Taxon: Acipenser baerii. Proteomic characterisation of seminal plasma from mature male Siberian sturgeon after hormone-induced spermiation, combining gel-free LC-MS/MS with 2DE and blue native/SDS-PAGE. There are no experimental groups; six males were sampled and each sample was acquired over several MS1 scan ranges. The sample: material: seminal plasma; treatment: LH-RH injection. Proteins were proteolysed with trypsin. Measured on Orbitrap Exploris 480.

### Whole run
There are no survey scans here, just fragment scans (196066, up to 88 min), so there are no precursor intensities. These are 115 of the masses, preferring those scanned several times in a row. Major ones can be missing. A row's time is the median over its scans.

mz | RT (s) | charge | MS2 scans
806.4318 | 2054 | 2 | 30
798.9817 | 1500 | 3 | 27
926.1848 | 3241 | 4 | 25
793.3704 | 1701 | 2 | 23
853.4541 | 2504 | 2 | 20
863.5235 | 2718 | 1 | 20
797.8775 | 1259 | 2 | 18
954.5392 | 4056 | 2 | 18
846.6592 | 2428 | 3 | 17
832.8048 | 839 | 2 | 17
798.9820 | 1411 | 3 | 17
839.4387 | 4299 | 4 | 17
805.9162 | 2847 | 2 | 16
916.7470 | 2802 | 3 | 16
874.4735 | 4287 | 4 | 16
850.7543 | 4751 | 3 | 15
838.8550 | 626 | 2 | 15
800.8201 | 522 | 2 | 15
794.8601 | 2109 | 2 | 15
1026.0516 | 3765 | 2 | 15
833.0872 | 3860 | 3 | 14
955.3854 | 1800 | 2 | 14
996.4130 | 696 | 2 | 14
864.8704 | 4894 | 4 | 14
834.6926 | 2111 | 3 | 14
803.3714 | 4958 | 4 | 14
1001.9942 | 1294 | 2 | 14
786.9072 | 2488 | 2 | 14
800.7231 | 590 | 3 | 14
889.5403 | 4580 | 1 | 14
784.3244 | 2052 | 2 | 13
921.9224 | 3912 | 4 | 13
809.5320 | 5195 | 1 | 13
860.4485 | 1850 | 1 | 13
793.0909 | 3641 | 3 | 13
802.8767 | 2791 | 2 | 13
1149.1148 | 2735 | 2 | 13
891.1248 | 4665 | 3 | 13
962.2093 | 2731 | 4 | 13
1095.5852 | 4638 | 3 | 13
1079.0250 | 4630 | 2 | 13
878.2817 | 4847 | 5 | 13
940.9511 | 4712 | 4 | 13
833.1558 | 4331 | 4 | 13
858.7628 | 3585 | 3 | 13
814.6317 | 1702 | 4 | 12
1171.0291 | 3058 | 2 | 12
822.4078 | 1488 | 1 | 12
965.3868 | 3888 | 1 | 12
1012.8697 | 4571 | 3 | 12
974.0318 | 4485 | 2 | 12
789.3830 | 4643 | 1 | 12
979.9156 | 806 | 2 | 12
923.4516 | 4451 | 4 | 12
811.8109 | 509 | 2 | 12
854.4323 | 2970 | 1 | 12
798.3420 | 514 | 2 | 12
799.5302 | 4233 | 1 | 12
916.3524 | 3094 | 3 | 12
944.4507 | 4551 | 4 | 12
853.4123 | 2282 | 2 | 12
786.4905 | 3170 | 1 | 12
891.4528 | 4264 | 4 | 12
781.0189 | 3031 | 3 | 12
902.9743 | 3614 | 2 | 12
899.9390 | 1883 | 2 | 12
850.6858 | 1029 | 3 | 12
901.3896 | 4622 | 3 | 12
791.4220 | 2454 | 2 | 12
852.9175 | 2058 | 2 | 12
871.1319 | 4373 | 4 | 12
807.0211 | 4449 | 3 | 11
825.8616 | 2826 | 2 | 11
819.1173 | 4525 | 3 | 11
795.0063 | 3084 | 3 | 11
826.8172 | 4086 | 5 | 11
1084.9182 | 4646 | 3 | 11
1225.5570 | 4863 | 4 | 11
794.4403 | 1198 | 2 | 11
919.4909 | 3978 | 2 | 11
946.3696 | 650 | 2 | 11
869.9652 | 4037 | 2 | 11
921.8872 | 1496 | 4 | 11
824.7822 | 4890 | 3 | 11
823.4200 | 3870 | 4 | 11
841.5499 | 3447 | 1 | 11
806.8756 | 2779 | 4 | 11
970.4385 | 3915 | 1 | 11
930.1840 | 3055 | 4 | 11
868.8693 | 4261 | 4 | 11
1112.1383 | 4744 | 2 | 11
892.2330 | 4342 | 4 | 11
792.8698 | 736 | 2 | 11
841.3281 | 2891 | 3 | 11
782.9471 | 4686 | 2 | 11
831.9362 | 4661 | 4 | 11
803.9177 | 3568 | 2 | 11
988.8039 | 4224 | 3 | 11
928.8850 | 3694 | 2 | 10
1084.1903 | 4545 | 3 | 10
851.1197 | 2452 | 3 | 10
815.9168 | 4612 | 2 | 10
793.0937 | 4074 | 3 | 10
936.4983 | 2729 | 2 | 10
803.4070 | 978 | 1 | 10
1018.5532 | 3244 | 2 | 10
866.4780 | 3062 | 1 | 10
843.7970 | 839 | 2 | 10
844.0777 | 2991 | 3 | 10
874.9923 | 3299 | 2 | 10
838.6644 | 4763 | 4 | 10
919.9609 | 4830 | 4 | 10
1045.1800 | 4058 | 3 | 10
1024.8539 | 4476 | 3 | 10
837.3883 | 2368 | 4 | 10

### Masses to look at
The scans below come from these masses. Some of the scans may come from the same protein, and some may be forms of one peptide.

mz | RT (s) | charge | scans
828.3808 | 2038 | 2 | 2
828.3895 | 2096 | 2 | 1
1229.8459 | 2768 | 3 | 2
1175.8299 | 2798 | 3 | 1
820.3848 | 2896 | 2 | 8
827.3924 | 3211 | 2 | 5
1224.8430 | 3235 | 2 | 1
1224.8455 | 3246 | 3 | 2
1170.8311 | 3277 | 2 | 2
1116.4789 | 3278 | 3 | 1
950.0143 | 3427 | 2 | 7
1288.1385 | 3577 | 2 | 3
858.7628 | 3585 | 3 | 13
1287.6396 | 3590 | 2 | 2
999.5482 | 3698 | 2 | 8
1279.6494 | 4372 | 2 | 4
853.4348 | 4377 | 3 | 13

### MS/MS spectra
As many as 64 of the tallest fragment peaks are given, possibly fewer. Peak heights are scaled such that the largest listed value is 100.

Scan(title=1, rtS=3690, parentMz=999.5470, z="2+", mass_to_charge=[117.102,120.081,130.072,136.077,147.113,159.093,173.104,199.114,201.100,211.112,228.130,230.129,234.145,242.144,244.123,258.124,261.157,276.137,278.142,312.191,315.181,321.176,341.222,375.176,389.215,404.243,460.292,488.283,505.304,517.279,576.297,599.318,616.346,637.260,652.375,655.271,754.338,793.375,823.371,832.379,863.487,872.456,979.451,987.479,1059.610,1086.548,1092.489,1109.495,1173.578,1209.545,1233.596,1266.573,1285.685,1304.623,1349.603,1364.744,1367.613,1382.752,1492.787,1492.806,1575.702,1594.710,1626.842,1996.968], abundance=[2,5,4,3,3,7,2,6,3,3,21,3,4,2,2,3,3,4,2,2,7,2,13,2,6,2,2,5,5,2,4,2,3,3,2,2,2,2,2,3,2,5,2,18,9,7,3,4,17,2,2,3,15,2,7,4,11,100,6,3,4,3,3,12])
Leading candidate: VQLFQPPEPVQSLTLSSK
Match confidence: confident, 99%
Source protein: Semaphorin-4E (EOD39_21304, A0A444UT15, Acipenser ruthenus)
Assigned peaks: y1 (147.113); y2 (234.145); y3 (321.176); y8 (863.487); y10 (1059.610); y12 (1285.685); y13 (1382.752); b2 (228.130); b3 (341.222); b4 (488.283); b5 (616.346); y13-H2O (1364.744); y14-H2O (1492.806); b5-NH3 (599.318); a4 (460.292); int FQ (276.137); int QLF (389.215); int QLFQ (517.279); Imm-F (120.081)

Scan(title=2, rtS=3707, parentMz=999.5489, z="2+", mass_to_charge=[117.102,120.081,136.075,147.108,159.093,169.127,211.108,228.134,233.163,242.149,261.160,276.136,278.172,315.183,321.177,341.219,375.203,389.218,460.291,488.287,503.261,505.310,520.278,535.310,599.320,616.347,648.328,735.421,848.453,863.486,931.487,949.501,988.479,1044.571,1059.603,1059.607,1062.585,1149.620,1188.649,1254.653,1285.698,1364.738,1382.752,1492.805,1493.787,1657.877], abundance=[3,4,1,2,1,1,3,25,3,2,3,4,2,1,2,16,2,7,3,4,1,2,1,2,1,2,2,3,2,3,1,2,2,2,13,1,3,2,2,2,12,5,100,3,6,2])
The same precursor as scan 1 and at about the same time. Recurring here: scan 1's b3, b4, b5, y3, y8, y10, y12 and y13.
Leading candidate: VQLFQPPEPVQSLTLSSK
Match confidence: confident, 99%
Source protein: Semaphorin-4E (EOD39_21304, A0A444UT15, Acipenser ruthenus)
Assigned peaks: y3 (321.177); y5 (535.310); y7 (735.421); y8 (863.486); y10 (1059.603); y11 (1188.649); y12 (1285.698); y13 (1382.752); y15 (1657.877); b2 (228.134); b3 (341.219); b4 (488.287); b5 (616.347); y13-H2O (1364.738); y14-H2O (1492.805); y14-NH3 (1493.787); b2-NH3 (211.108); b5-NH3 (599.320); a4 (460.291); int LF-CO (233.163); int QL (242.149); int LF (261.160); int FQ (276.136); int QLF (389.218); int PPEPV (520.278); Imm-F (120.081)

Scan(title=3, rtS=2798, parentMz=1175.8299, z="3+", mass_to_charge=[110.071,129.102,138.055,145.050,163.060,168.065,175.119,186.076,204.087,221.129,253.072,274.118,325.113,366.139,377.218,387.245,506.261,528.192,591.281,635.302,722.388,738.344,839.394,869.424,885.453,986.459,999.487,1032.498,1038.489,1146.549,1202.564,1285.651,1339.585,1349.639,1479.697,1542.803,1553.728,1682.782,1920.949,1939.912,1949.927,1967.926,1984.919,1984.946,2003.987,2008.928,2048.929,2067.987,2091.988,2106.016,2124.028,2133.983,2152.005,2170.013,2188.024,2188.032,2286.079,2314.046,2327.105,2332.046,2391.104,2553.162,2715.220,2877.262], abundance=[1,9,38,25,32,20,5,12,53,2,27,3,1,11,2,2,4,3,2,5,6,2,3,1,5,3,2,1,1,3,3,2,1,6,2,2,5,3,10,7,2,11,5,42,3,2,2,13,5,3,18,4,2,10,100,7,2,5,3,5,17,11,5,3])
Leading candidate: TFKEEGFFN[Glycan:HexNAc2Hex7]YSTM[Oxidation]LVR
Match confidence: probable, 90%
Source protein: Semaphorin-4E (EOD39_21304, A0A444UT15, Acipenser ruthenus)
Assigned peaks: y1 (175.119); y6 (722.388); y7 (885.453); y8 (999.487); y9 (1146.549); y12 (1479.697); b3 (377.218); b4 (506.261); b5 (635.302); b7 (839.394); b8 (986.459); a2 (221.129); ox HexNAc fragment (138.055); ox HexNAc-2H2O (168.065); ox HexNAc-H2O (186.076); ox HexNAc (204.087); ox HexHexNAc (366.139); ox Hex2HexNAc (528.192); Y0 (1984.946); Y1 (2188.024); Y2 (2391.104); Y3 (2553.162); Y4 (2715.220); Y5 (2877.262)

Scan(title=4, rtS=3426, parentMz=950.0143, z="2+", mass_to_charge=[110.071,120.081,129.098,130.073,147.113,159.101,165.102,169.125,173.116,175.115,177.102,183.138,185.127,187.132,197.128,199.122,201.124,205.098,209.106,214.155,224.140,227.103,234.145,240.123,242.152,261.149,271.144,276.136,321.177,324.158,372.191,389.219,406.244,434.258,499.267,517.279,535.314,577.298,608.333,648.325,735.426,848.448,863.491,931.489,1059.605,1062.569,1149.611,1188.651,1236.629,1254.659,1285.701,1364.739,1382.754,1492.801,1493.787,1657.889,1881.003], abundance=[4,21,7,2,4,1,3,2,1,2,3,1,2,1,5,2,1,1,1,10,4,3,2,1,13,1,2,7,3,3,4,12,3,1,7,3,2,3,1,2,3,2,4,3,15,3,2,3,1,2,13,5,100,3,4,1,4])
Relative to scan 1, the neutral mass is about 99.07 Da lighter. Recurring here: scan 1's y1, y2, y3, y8, y10, y12 and y13. Shifted by that mass: scan 1's b3 to 242.152 (b2 here), b4 to 389.219 (b3 here), b5 to 517.279 (b4 here).
Leading candidate: QLFQPPEPVQSLTLSSK
Match confidence: confident, 99%
Source protein: Semaphorin-4E (EOD39_21304, A0A444UT15, Acipenser ruthenus)
Assigned peaks: y1 (147.113); y2 (234.145); y3 (321.177); y4 (434.258); y5 (535.314); y7 (735.426); y8 (863.491); y10 (1059.605); y11 (1188.651); y12 (1285.701); y13 (1382.754); y15 (1657.889); b2 (242.152); b3 (389.219); b4 (517.279); b12 (1364.739); y14-H2O (1492.801); y14-NH3 (1493.787); b2-H2O (224.140); b3-NH3 (372.191); b4-H2O (499.267); a2 (214.155); int PV (197.128); int SL (201.124); int PE (227.103); int FQ (276.136); int PPE (324.158); Imm-F (120.081)

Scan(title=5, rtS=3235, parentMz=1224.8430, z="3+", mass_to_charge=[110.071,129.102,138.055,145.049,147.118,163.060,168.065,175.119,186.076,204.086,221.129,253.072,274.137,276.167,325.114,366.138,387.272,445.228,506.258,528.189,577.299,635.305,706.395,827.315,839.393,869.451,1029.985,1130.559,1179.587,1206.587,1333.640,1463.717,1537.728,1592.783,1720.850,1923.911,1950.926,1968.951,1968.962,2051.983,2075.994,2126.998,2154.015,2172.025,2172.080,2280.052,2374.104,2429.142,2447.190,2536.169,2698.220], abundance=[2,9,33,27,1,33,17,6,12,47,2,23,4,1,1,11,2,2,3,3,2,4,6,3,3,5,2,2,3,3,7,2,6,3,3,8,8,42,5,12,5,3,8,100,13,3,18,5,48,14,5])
Leading candidate: TFKEEGFFN[Glycan:HexNAc2Hex8]YSTMLVR at M+1
Match confidence: probable, 90%
Source protein: Semaphorin-4E (EOD39_21304, A0A444UT15, Acipenser ruthenus)
Assigned peaks: y1 (175.119); y3 (387.272); y6 (706.395); y7 (869.451); y9 (1130.559); y12 (1463.717); y14 (1720.850); b4 (506.258); b5 (635.305); b7 (839.393); a2 (221.129); ox HexNAc fragment (138.055); ox HexNAc-2H2O (168.065); ox HexNAc-H2O (186.076); ox HexNAc (204.086); ox HexHexNAc (366.138); ox Hex2HexNAc (528.189); Y0 (1968.951); Y1 (2172.025)

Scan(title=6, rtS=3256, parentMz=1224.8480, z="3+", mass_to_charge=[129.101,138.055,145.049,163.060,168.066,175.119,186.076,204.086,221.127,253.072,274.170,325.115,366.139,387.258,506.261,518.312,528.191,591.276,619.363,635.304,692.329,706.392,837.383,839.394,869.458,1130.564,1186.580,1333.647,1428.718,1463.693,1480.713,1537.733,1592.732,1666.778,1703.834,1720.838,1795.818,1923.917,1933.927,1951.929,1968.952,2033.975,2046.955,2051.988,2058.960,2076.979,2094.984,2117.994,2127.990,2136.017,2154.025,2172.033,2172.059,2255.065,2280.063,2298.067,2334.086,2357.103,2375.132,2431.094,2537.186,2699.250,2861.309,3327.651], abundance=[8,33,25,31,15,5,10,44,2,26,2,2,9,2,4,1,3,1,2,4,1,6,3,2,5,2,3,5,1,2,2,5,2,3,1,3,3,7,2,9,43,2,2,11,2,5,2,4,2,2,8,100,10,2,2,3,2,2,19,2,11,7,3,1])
Leading candidate: TFKEEGFFN[Glycan:HexNAc2Hex8]YSTMLVR at M+1
Match confidence: probable, 90%
Source protein: Semaphorin-4E (EOD39_21304, A0A444UT15, Acipenser ruthenus)
Assigned peaks: y1 (175.119); y4 (518.312); y5 (619.363); y6 (706.392); y7 (869.458); y9 (1130.564); y12 (1463.693); y13 (1592.732); y14 (1720.838); b4 (506.261); b5 (635.304); b6 (692.329); b7 (839.394); a2 (221.127); ox HexNAc fragment (138.055); ox HexNAc-2H2O (168.066); ox HexNAc-H2O (186.076); ox HexNAc (204.086); ox HexHexNAc (366.139); ox Hex2HexNAc (528.191); Y0 (1968.952); Y1 (2172.033); Y2 (2375.132); Y3 (2537.186)

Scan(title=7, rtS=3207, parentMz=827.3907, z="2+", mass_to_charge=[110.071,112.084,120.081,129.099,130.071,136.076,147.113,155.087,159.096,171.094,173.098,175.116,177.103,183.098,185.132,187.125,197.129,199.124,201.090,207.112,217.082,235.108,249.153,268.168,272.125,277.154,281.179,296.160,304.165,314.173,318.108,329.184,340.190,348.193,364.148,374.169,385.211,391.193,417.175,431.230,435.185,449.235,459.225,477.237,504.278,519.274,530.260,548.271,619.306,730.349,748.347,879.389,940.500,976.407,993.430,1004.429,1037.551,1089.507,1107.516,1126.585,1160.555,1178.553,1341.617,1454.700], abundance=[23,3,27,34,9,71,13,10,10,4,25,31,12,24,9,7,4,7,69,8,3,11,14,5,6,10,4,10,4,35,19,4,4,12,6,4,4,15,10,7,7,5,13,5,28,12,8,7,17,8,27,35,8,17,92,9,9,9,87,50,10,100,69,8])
Leading candidate: E[Methyl]AVYALNMEDISER
Match confidence: possible, 45%
Source protein: Semaphorin-4E (EOD39_21304, A0A444UT15, Acipenser ruthenus), if the peptide is right
Assigned peaks: y1 (175.116); y2 (304.165); y3 (391.193); y4 (504.278); y5 (619.306); y6 (748.347); y7 (879.389); y8 (993.430); b3 (314.173); b4 (477.237); b5 (548.271); y3-NH3 (374.169); y8-NH3 (976.407); b3-H2O (296.160); b4-H2O (459.225); b5-H2O (530.260); int YAL (348.193); Imm-Y (136.076)

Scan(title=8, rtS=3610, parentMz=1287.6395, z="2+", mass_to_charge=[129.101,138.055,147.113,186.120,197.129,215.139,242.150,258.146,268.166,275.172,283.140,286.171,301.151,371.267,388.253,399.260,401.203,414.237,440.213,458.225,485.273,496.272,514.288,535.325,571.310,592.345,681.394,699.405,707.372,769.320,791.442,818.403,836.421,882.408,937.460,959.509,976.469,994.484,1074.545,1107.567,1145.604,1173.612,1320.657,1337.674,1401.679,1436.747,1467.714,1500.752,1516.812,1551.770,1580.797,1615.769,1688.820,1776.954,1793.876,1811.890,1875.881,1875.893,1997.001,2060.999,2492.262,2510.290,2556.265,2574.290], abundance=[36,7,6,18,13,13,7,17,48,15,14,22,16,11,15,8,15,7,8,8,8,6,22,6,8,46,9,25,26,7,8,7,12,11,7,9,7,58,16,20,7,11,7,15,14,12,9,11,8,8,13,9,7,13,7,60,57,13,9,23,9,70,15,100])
Leading candidate: ITALDGKPYDVM[Oxidation]FIGTEN[Deamidated]GFLQK
Match confidence: confident, 99%
Source protein: Semaphorin-4E (EOD39_21304, A0A444UT15, Acipenser ruthenus)
Assigned peaks: y1 (147.113); y2 (275.172); y3 (388.253); y4 (535.325); y5 (592.345); y6 (707.372); y7 (836.421); y8 (937.460); y9 (994.484); y10 (1107.567); y12 (1401.679); y13 (1500.752); y14 (1615.769); y16 (1875.881); y18 (2060.999); b2 (215.139); b4 (399.260); b5 (514.288); b6 (571.310); b7 (699.405); b9 (959.509); b10 (1074.545); b11 (1173.612); b12 (1320.657); b13 (1467.714); b14 (1580.797); y1-H2O (129.101); y2-NH3 (258.146); y7-H2O (818.403); y9-H2O (976.469); y12-CH4SO (1337.674); y13-CH4SO (1436.747); y14-CH4SO (1551.770); y16-CH4SO (1811.890); y18-CH4SO (1997.001); b2-H2O (197.129); b3-H2O (268.166); b5-H2O (496.272); b7-H2O (681.394); b14-CH4SO (1516.812); a4 (371.267); precursor (2574.290); int LQ (242.150); int DGK (301.151); int TALD (401.203); int LDGK (414.237); int PYDVM[Oxidation]F (769.320)

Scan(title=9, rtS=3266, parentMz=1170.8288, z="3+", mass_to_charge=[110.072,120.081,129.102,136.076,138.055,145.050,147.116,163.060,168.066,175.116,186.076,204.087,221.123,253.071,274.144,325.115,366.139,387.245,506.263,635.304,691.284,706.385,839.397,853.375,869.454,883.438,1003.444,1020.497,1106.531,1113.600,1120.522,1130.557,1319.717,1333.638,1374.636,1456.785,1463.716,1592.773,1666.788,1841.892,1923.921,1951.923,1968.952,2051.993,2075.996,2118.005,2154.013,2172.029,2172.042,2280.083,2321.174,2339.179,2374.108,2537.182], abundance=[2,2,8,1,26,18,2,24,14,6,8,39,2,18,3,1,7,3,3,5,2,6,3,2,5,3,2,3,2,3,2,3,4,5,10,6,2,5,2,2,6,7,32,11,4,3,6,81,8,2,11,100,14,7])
Leading candidate: TFKEEGFFN[Glycan:HexNAc2Hex7]YSTMLVR at M+1
Match confidence: probable, 90%
Source protein: Semaphorin-4E (EOD39_21304, A0A444UT15, Acipenser ruthenus)
Assigned peaks: y1 (175.116); y6 (706.385); y7 (869.454); y9 (1130.557); y12 (1463.716); y13 (1592.773); b4 (506.263); b5 (635.304); b7 (839.397); ox HexNAc fragment (138.055); ox HexNAc-2H2O (168.066); ox HexNAc-H2O (186.076); ox HexNAc (204.087); ox HexHexNAc (366.139); Y0 (1968.952); Y1 (2172.029); Y3 (2537.182); Imm-F (120.081); Imm-Y (136.076)

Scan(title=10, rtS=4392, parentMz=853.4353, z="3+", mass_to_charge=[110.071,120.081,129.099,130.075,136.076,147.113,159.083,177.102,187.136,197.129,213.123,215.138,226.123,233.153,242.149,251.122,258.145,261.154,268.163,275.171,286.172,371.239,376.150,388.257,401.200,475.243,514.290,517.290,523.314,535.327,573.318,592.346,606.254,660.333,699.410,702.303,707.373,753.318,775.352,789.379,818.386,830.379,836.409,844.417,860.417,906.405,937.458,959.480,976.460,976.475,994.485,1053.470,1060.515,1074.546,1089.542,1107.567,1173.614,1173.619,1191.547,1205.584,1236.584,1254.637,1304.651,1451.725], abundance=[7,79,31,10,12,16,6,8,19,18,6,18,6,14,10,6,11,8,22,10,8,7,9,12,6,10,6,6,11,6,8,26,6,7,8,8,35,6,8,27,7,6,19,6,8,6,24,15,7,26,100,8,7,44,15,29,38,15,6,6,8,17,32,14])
Relative to scan 8, this peptide measures about 15.98 Da lighter. Recurring here: scan 8's y3, y4, y5, y6, y7, y8, y9 and y10. Moved by the same mass: scan 8's b12 to 1304.651, b13 to 1451.725.
Leading candidate: ITALDGKPYDVMFIGTEN[Deamidated]GFLQK
Match confidence: confident, 98%
Source protein: Semaphorin-4E (EOD39_21304, A0A444UT15, Acipenser ruthenus)
Assigned peaks: y1 (147.113); y2 (275.171); y3 (388.257); y4 (535.327); y4^2 (268.163); y5 (592.346); y6 (707.373); y7 (836.409); y8 (937.458); y9 (994.485); y10 (1107.567); y11 (1254.637); b2 (215.138); b3 (286.172); b5 (514.290); b7 (699.410); b10 (1074.546); b11 (1173.614); b12 (1304.651); b13 (1451.725); y2-NH3 (258.145); y9-H2O (976.475); y10-H2O (1089.542); b2-H2O (197.129); int LQ (242.149); int PYD (376.150); int TALD (401.200); Imm-F (120.081); Imm-Y (136.076)

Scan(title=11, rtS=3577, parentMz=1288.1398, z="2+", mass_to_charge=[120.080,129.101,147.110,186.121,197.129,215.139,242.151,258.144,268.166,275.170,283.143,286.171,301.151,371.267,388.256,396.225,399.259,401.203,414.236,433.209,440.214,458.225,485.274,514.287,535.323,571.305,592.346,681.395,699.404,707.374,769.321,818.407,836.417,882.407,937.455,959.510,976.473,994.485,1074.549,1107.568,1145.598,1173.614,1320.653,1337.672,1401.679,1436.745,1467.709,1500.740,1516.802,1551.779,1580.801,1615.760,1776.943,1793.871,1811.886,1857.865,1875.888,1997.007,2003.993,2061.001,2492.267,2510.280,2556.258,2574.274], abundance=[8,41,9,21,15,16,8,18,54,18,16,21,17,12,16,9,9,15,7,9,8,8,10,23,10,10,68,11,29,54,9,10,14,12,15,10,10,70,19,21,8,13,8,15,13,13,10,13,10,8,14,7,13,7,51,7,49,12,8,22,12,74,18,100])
Leading candidate: ITALDGKPYDVM[Oxidation]FIGTEN[Deamidated]GFLQK at M+1
Match confidence: probable, 90%
Source protein: Semaphorin-4E (EOD39_21304, A0A444UT15, Acipenser ruthenus)
Assigned peaks: y2 (275.170); y3 (388.256); y4 (535.323); y5 (592.346); y6 (707.374); y7 (836.417); y8 (937.455); y9 (994.485); y10 (1107.568); y12 (1401.679); y13 (1500.740); y14 (1615.760); y16 (1875.888); y17 (2003.993); y18 (2061.001); b2 (215.139); b3 (286.171); b4 (399.259); b5 (514.287); b6 (571.305); b7 (699.404); b9 (959.510); b10 (1074.549); b11 (1173.614); b12 (1320.653); b13 (1467.709); b14 (1580.801); y1-H2O (129.101); y2-NH3 (258.144); y7-H2O (818.407); y9-H2O (976.473); y12-CH4SO (1337.672); y13-CH4SO (1436.745); y14-CH4SO (1551.779); y16-CH4SO (1811.886); y16-H2O (1857.865); y18-CH4SO (1997.007); b2-H2O (197.129); b3-H2O (268.166); b7-H2O (681.395); b14-CH4SO (1516.802); a4 (371.267); precursor (2574.274); int LQ (242.151); int DGK (301.151); int TALD (401.203); int LDGK (414.236); int N[Deamidated]GFL (433.209); int PYDVM[Oxidation]F (769.321); Imm-F (120.080)

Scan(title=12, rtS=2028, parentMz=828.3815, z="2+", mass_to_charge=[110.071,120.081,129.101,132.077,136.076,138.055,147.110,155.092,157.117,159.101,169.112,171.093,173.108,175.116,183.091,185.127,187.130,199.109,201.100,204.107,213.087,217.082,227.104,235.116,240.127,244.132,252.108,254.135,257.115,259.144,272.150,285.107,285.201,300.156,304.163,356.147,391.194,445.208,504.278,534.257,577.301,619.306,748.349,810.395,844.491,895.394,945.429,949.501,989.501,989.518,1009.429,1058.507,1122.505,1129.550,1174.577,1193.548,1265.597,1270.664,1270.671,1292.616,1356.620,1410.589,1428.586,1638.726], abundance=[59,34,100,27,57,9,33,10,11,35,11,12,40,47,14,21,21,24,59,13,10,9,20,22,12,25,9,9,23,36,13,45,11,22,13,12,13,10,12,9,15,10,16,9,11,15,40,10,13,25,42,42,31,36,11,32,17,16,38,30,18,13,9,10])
Leading candidate: EAVYALNM[Oxidation]EDISER
Match confidence: confident, 99%
Source protein: Semaphorin-4E (EOD39_21304, A0A444UT15, Acipenser ruthenus)
Assigned peaks: y2 (304.163); y3 (391.194); y4 (504.278); y5 (619.306); y6 (748.349); y8 (1009.429); y9 (1122.505); y10 (1193.548); y11 (1356.620); b3 (300.156); b5 (534.257); y8-CH4SO (945.429); y9-CH4SO (1058.507); y10-CH4SO (1129.550); y11-CH4SO (1292.616); b4-H2O (445.208); Imm-Y (136.076)

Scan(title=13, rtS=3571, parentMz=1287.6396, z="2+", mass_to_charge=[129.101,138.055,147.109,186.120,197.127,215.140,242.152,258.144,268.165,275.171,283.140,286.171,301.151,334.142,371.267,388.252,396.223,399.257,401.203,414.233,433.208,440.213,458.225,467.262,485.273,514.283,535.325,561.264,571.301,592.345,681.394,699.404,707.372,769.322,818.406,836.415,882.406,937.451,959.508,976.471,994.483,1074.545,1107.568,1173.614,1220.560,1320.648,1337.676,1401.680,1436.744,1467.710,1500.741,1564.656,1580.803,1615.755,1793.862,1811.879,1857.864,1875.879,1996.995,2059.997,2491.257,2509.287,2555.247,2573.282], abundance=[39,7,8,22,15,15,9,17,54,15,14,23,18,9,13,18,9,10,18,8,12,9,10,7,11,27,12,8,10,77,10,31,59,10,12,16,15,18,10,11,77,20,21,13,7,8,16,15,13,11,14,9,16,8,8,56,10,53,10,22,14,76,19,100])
The same precursor as scan 8. The peaks in common include that scan's y6, y7, y9, y10, y12, y13, y14 and y16.
Leading candidate: ITALDGKPYDVM[Oxidation]FIGTEN[Deamidated]GFLQK
Match confidence: confident, 99%
Source protein: Semaphorin-4E (EOD39_21304, A0A444UT15, Acipenser ruthenus)
Assigned peaks: y2 (275.171); y3 (388.252); y4 (535.325); y5 (592.345); y6 (707.372); y7 (836.415); y9 (994.483); y10 (1107.568); y12 (1401.680); y13 (1500.741); y14 (1615.755); y16 (1875.879); b2 (215.140); b4 (399.257); b5 (514.283); b7 (699.404); b10 (1074.545); b11 (1173.614); b12 (1320.648); b13 (1467.710); b14 (1580.803); y1-H2O (129.101); y2-NH3 (258.144); y7-H2O (818.406); y9-H2O (976.471); y12-CH4SO (1337.676); y13-CH4SO (1436.744); y16-CH4SO (1811.879); y16-H2O (1857.864); y18-CH4SO (1996.995); b2-H2O (197.127); b3-H2O (268.165); b7-H2O (681.394); a4 (371.267); int DGK (301.151); int TALD (401.203); int LDGK (414.233); int N[Deamidated]GFL (433.208); int PYDVM[Oxidation]F (769.322)

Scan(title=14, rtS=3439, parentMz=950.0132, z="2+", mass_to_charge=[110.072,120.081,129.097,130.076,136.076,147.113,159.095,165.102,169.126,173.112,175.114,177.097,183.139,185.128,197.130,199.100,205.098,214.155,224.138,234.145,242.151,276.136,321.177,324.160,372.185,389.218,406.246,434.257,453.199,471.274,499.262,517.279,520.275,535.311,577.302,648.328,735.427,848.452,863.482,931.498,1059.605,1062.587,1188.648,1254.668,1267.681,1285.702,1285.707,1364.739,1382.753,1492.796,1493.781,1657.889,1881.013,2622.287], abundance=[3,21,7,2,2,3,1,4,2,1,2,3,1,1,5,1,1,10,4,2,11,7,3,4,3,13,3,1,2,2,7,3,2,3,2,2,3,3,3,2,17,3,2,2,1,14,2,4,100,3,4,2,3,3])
The same precursor as scan 4 and at about the same time. The peaks in common include that scan's y5, y7, y8, y10, y11, y12, y13 and y15.
Leading candidate: QLFQPPEPVQSLTLSSK
Match confidence: confident, 99%
Source protein: Semaphorin-4E (EOD39_21304, A0A444UT15, Acipenser ruthenus)
Assigned peaks: y1 (147.113); y2 (234.145); y3 (321.177); y4 (434.257); y5 (535.311); y7 (735.427); y8 (863.482); y10 (1059.605); y11 (1188.648); y12 (1285.702); y13 (1382.753); y15 (1657.889); b2 (242.151); b3 (389.218); b4 (517.279); b12 (1364.739); y12-H2O (1267.681); y14-H2O (1492.796); y14-NH3 (1493.781); b2-H2O (224.138); b4-H2O (499.262); a2 (214.155); int PV (197.130); int FQ (276.136); int PPEPV (520.275); Imm-F (120.081)

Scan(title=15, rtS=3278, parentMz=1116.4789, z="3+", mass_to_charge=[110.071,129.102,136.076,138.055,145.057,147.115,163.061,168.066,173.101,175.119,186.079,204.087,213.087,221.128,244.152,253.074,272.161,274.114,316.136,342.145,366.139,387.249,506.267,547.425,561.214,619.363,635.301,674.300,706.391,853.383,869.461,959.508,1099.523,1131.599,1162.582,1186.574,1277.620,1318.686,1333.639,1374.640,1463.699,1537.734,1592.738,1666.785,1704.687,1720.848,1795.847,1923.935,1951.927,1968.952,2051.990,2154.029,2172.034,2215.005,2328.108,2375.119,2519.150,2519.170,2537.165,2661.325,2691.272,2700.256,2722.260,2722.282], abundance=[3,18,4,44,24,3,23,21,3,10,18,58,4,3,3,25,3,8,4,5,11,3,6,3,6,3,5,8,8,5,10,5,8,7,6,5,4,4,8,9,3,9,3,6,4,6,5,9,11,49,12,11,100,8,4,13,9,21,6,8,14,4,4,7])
Leading candidate: TFKEEGFFN[Glycan:HexNAc2Hex6]YSTMLVR
Match confidence: probable, 90%
Source protein: Semaphorin-4E (EOD39_21304, A0A444UT15, Acipenser ruthenus)
Assigned peaks: y1 (175.119); y5 (619.363); y6 (706.391); y7 (869.461); y10 (1277.620); y12 (1463.699); y13 (1592.738); y14 (1720.848); b4 (506.267); b5 (635.301); a2 (221.128); ox HexNAc fragment (138.055); ox HexNAc-2H2O (168.066); ox HexNAc-H2O (186.079); ox HexNAc (204.087); ox HexHexNAc (366.139); Y0 (1968.952); Y1 (2172.034); Y2 (2375.119); Y3 (2537.165); Imm-Y (136.076)

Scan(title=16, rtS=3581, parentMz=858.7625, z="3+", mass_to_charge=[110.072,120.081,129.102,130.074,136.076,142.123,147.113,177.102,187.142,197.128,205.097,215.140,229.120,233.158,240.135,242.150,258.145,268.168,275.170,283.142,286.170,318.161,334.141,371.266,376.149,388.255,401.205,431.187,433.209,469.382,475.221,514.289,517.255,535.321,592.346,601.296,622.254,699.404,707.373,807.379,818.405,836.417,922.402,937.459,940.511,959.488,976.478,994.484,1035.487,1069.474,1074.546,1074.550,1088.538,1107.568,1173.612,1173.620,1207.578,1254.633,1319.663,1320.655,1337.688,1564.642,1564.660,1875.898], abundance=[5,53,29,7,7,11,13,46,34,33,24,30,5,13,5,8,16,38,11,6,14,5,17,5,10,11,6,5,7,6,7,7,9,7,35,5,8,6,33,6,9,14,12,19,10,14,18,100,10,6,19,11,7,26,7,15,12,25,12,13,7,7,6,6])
Same neutral mass as scan 13, at another charge and at about the same time. The peaks in common include scan 13's y3, y4, y5, y6, y7, y9, y10 and y16.
Leading candidate: ITALDGKPYDVM[Oxidation]FIGTEN[Deamidated]GFLQK
Match confidence: confident, 98%
Source protein: Semaphorin-4E (EOD39_21304, A0A444UT15, Acipenser ruthenus)
Assigned peaks: y1 (147.113); y2 (275.170); y3 (388.255); y4 (535.321); y4^2 (268.168); y5 (592.346); y6 (707.373); y7 (836.417); y8 (937.459); y9 (994.484); y10 (1107.568); y11 (1254.633); y16 (1875.898); b2 (215.140); b5 (514.289); b7 (699.404); b10 (1074.546); b11 (1173.612); b12 (1320.655); y1-H2O (129.102); y2-NH3 (258.145); y7-H2O (818.405); y9-H2O (976.478); b2-H2O (197.128); a2 (187.142); int GF-CO (177.102); int GF (205.097); int LD (229.120); int LQ (242.150); int PYD (376.149); int TALD (401.205); int N[Deamidated]GFL (433.209); int PYDV (475.221); int PYDVM[Oxidation] (622.254); Imm-F (120.081); Imm-Y (136.076)

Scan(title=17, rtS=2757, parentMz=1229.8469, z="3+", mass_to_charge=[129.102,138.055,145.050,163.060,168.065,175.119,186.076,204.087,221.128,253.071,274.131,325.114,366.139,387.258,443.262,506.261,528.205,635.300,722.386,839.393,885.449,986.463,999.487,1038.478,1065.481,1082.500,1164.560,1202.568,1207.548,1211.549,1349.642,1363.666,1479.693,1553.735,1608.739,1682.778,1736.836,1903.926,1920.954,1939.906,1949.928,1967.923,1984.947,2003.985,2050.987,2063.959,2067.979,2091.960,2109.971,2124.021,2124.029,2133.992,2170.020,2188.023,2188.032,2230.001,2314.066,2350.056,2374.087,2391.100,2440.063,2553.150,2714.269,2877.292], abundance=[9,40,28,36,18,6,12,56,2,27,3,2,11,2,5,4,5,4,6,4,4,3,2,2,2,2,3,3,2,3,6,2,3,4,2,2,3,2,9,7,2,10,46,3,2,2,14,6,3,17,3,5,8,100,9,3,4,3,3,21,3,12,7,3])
Leading candidate: TFKEEGFFN[Glycan:HexNAc2Hex8]YSTM[Oxidation]LVR
Match confidence: probable, 90%
Source protein: Semaphorin-4E (EOD39_21304, A0A444UT15, Acipenser ruthenus)
Assigned peaks: y1 (175.119); y6 (722.386); y7 (885.449); y8 (999.487); y12 (1479.693); y13 (1608.739); y14 (1736.836); b4 (506.261); b5 (635.300); b7 (839.393); b8 (986.463); b9-H2O (1082.500); a2 (221.128); ox HexNAc fragment (138.055); ox HexNAc-2H2O (168.065); ox HexNAc-H2O (186.076); ox HexNAc (204.087); ox HexHexNAc (366.139); Y0 (1984.947); Y1 (2188.023); Y2 (2391.100); Y3 (2553.150)

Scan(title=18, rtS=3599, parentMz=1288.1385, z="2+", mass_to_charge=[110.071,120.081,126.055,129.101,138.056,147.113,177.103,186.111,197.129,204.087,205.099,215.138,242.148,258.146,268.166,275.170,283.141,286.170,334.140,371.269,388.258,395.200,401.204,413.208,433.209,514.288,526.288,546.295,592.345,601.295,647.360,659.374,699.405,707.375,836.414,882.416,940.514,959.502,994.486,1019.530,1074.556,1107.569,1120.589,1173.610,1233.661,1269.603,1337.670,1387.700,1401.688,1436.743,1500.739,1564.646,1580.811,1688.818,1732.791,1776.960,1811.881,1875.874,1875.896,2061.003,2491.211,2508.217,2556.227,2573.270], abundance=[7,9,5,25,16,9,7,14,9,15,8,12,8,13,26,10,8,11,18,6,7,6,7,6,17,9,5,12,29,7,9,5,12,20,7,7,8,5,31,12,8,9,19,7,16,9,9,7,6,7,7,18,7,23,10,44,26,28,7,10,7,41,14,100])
Leading candidate: ITALDGKPYDVM[Oxidation]FIGTEN[Deamidated]GFLQK at M+1
Match confidence: probable, 90%
Source protein: Semaphorin-4E (EOD39_21304, A0A444UT15, Acipenser ruthenus)
Assigned peaks: y1 (147.113); y2 (275.170); y3 (388.258); y5 (592.345); y6 (707.375); y7 (836.414); y9 (994.486); y10 (1107.569); y12 (1401.688); y13 (1500.739); y16 (1875.874); y18 (2061.003); b2 (215.138); b5 (514.288); b7 (699.405); b10 (1074.556); b11 (1173.610); b14 (1580.811); y1-H2O (129.101); y2-NH3 (258.146); y12-CH4SO (1337.670); y13-CH4SO (1436.743); y16-CH4SO (1811.881); b2-H2O (197.129); b3-H2O (268.166); int TALD (401.204); int N[Deamidated]GFL (433.209); Imm-F (120.081)

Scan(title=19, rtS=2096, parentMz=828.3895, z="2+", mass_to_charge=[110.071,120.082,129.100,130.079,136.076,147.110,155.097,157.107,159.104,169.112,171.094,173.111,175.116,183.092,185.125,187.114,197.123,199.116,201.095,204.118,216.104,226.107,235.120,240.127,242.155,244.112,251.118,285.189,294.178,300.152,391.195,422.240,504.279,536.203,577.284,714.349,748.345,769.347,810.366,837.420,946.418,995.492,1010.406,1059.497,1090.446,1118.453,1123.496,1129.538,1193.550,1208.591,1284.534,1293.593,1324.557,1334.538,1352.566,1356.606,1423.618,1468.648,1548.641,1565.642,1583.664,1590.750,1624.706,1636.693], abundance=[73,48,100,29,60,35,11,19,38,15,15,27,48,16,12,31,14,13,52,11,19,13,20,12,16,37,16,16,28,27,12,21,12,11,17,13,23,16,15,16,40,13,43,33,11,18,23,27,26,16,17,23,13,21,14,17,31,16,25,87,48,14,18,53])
Same precursor as scan 12. The peaks in common include scan 12's b3, y3, y4, y6, y10 and y11.
Leading candidate: EAVYALNM[Oxidation]EDISER
Match confidence: probable, 90%
Source protein: Semaphorin-4E (EOD39_21304, A0A444UT15, Acipenser ruthenus)
Assigned peaks: y1 (175.116); y3 (391.195); y4 (504.279); y6 (748.345); y10 (1193.550); y11 (1356.606); b3 (300.152); y1-H2O (157.107); y10-CH4SO (1129.538); Imm-Y (136.076)

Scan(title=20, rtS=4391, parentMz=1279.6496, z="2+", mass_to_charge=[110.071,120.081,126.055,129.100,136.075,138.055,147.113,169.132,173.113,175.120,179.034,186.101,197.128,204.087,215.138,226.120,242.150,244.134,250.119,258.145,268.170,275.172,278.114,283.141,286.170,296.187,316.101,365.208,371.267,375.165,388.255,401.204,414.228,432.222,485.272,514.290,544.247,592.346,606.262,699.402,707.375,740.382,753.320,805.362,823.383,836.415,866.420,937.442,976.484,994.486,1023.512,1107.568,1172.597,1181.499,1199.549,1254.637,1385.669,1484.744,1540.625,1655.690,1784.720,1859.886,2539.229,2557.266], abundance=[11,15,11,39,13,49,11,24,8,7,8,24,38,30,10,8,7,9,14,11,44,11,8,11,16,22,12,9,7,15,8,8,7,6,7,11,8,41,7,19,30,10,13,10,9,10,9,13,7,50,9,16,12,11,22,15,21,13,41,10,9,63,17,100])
The same neutral mass as scan 10, at another charge and at about the same time. Recurring here: scan 10's y2, y3, y5, y6, y7, y9, y10 and y11.
Leading candidate: ITALDGKPYDVMFIGTEN[Deamidated]GFLQK
Match confidence: confident, 98%
Source protein: Semaphorin-4E (EOD39_21304, A0A444UT15, Acipenser ruthenus)
Assigned peaks: y1 (147.113); y2 (275.172); y3 (388.255); y5 (592.346); y6 (707.375); y7 (836.415); y9 (994.486); y10 (1107.568); y11 (1254.637); y12 (1385.669); y13 (1484.744); y16 (1859.886); y21^2 (1172.597); b2 (215.138); b3 (286.170); b5 (514.290); b7 (699.402); y2-NH3 (258.145); y9-H2O (976.484); b2-H2O (197.128); b3-H2O (268.170); int LQ (242.150); int TALD (401.204); int PYDVM (606.262); Imm-F (120.081); Imm-Y (136.075)

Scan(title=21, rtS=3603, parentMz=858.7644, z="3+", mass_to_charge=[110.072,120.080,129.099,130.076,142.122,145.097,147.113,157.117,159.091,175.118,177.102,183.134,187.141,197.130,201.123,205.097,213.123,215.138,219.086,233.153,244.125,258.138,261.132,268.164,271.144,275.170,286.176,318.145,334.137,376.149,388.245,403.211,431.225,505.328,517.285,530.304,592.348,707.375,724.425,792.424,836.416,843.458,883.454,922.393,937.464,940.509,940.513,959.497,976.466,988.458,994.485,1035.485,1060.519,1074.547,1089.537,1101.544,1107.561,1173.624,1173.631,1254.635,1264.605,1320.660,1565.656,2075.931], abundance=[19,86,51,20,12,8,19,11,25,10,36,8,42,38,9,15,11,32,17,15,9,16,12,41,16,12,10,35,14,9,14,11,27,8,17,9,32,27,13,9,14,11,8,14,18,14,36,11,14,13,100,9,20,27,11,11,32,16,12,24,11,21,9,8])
The same precursor as scan 16 and at about the same time. Recurring here: that scan's y4^2, y5, y6, y7, y8, y9, y10 and y11.
Leading candidate: ITALDGKPYDVM[Oxidation]FIGTEN[Deamidated]GFLQK
Match confidence: probable, 95%
Source protein: Semaphorin-4E (EOD39_21304, A0A444UT15, Acipenser ruthenus)
Assigned peaks: y1 (147.113); y2 (275.170); y4^2 (268.164); y5 (592.348); y6 (707.375); y7 (836.416); y8 (937.464); y9 (994.485); y10 (1107.561); y11 (1254.635); b2 (215.138); b3 (286.176); b10 (1074.547); b11 (1173.624); b12 (1320.660); y9-H2O (976.466); y10-H2O (1089.537); b2-H2O (197.130); a2 (187.141); int GF-CO (177.102); int GF (205.097); int PYD (376.149); Imm-F (120.080)

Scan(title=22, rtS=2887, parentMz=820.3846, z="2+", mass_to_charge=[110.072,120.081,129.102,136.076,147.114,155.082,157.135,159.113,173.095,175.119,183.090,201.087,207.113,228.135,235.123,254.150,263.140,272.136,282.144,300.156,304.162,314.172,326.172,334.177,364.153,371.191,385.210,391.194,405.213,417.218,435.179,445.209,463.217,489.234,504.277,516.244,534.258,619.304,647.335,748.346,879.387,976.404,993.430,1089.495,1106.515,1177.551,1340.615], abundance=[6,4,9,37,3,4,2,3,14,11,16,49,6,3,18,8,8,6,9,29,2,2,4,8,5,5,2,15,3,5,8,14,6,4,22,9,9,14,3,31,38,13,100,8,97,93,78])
Relative to scan 12, this peptide measures about 15.99 Da lighter. The peaks in common include scan 12's b3, b5, y2, y3, y4, y5 and y6. Shifted by that mass: scan 12's y8 to 993.430, y9 to 1106.515, y10 to 1177.551, y11 to 1340.615.
Leading candidate: EAVYALNMEDISER
Match confidence: confident, 99%
Source protein: Semaphorin-4E (EOD39_21304, A0A444UT15, Acipenser ruthenus)
Assigned peaks: y1 (175.119); y2 (304.162); y3 (391.194); y4 (504.277); y5 (619.304); y6 (748.346); y7 (879.387); y8 (993.430); y9 (1106.515); y10 (1177.551); y11 (1340.615); b2 (201.087); b3 (300.156); b4 (463.217); b5 (534.258); b6 (647.335); y8-NH3 (976.404); y9-NH3 (1089.495); b3-H2O (282.144); b4-H2O (445.209); b5-H2O (516.244); a2 (173.095); int LN (228.135); int VY (263.140); int AVY (334.177); int AVYA (405.213); Imm-Y (136.076)

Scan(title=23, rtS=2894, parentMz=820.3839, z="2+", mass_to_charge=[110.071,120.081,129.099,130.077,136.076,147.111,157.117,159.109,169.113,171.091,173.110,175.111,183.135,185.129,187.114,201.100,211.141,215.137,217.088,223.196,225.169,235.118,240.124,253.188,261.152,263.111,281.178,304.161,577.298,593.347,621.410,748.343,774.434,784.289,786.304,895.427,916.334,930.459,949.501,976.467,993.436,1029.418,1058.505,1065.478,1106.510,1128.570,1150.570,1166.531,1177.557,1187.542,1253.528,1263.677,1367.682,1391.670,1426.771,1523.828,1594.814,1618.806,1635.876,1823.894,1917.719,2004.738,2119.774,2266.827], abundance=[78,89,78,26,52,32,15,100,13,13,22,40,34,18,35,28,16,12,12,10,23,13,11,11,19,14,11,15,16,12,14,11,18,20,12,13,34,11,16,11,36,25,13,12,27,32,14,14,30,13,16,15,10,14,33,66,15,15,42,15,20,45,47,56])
Same precursor as scan 22 and at about the same time. The peaks in common include that scan's y2, y6, y8, y9 and y10.
Leading candidate: EAVYALNMEDISER
Match confidence: probable, 90%
Source protein: Semaphorin-4E (EOD39_21304, A0A444UT15, Acipenser ruthenus)
Assigned peaks: y2 (304.161); y6 (748.343); y8 (993.436); y9 (1106.510); y10 (1177.557); Imm-Y (136.076)

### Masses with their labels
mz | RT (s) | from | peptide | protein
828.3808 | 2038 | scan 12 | EAVYALNM[Oxidation]EDISER | Semaphorin-4E (A0A444UT15)
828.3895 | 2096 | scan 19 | EAVYALNM[Oxidation]EDISER | Semaphorin-4E (A0A444UT15)
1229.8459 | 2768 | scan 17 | TFKEEGFFN[Glycan:HexNAc2Hex8]YSTM[Oxidation]LVR | Semaphorin-4E (A0A444UT15)
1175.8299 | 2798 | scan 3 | TFKEEGFFN[Glycan:HexNAc2Hex7]YSTM[Oxidation]LVR | Semaphorin-4E (A0A444UT15)
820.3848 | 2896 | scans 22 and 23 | EAVYALNMEDISER | Semaphorin-4E (A0A444UT15)
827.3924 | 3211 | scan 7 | E[Methyl]AVYALNMEDISER (only a guess) | Semaphorin-4E (A0A444UT15), if the peptide is right
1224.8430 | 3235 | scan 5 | TFKEEGFFN[Glycan:HexNAc2Hex8]YSTMLVR at M+1 | Semaphorin-4E (A0A444UT15)
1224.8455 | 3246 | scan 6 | TFKEEGFFN[Glycan:HexNAc2Hex8]YSTMLVR at M+1 | Semaphorin-4E (A0A444UT15)
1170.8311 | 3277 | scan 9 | TFKEEGFFN[Glycan:HexNAc2Hex7]YSTMLVR at M+1 | Semaphorin-4E (A0A444UT15)
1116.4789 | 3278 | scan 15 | TFKEEGFFN[Glycan:HexNAc2Hex6]YSTMLVR | Semaphorin-4E (A0A444UT15)
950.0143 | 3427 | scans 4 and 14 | QLFQPPEPVQSLTLSSK | Semaphorin-4E (A0A444UT15)
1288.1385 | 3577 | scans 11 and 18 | ITALDGKPYDVM[Oxidation]FIGTEN[Deamidated]GFLQK at M+1 | Semaphorin-4E (A0A444UT15)
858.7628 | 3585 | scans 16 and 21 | ITALDGKPYDVM[Oxidation]FIGTEN[Deamidated]GFLQK | Semaphorin-4E (A0A444UT15)
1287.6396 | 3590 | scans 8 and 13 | ITALDGKPYDVM[Oxidation]FIGTEN[Deamidated]GFLQK | Semaphorin-4E (A0A444UT15)
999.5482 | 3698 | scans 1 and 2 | VQLFQPPEPVQSLTLSSK | Semaphorin-4E (A0A444UT15)
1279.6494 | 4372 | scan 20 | ITALDGKPYDVMFIGTEN[Deamidated]GFLQK | Semaphorin-4E (A0A444UT15)
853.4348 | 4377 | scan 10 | ITALDGKPYDVMFIGTEN[Deamidated]GFLQK | Semaphorin-4E (A0A444UT15)

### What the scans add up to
- Scans 1, 2, 3, 4, 5, 6, 8, 9, 10, 11, 12, 13, 14, 15, 16, 17, 18, 19, 20, 21, 22 and 23: 5 peptides of Semaphorin-4E (EOD39_21304, A0A444UT15, Acipenser ruthenus). These scans cover residues 51-73, 87-104, 166-181 and 193-206 of its 372 residues. Scan 7 may belong here too.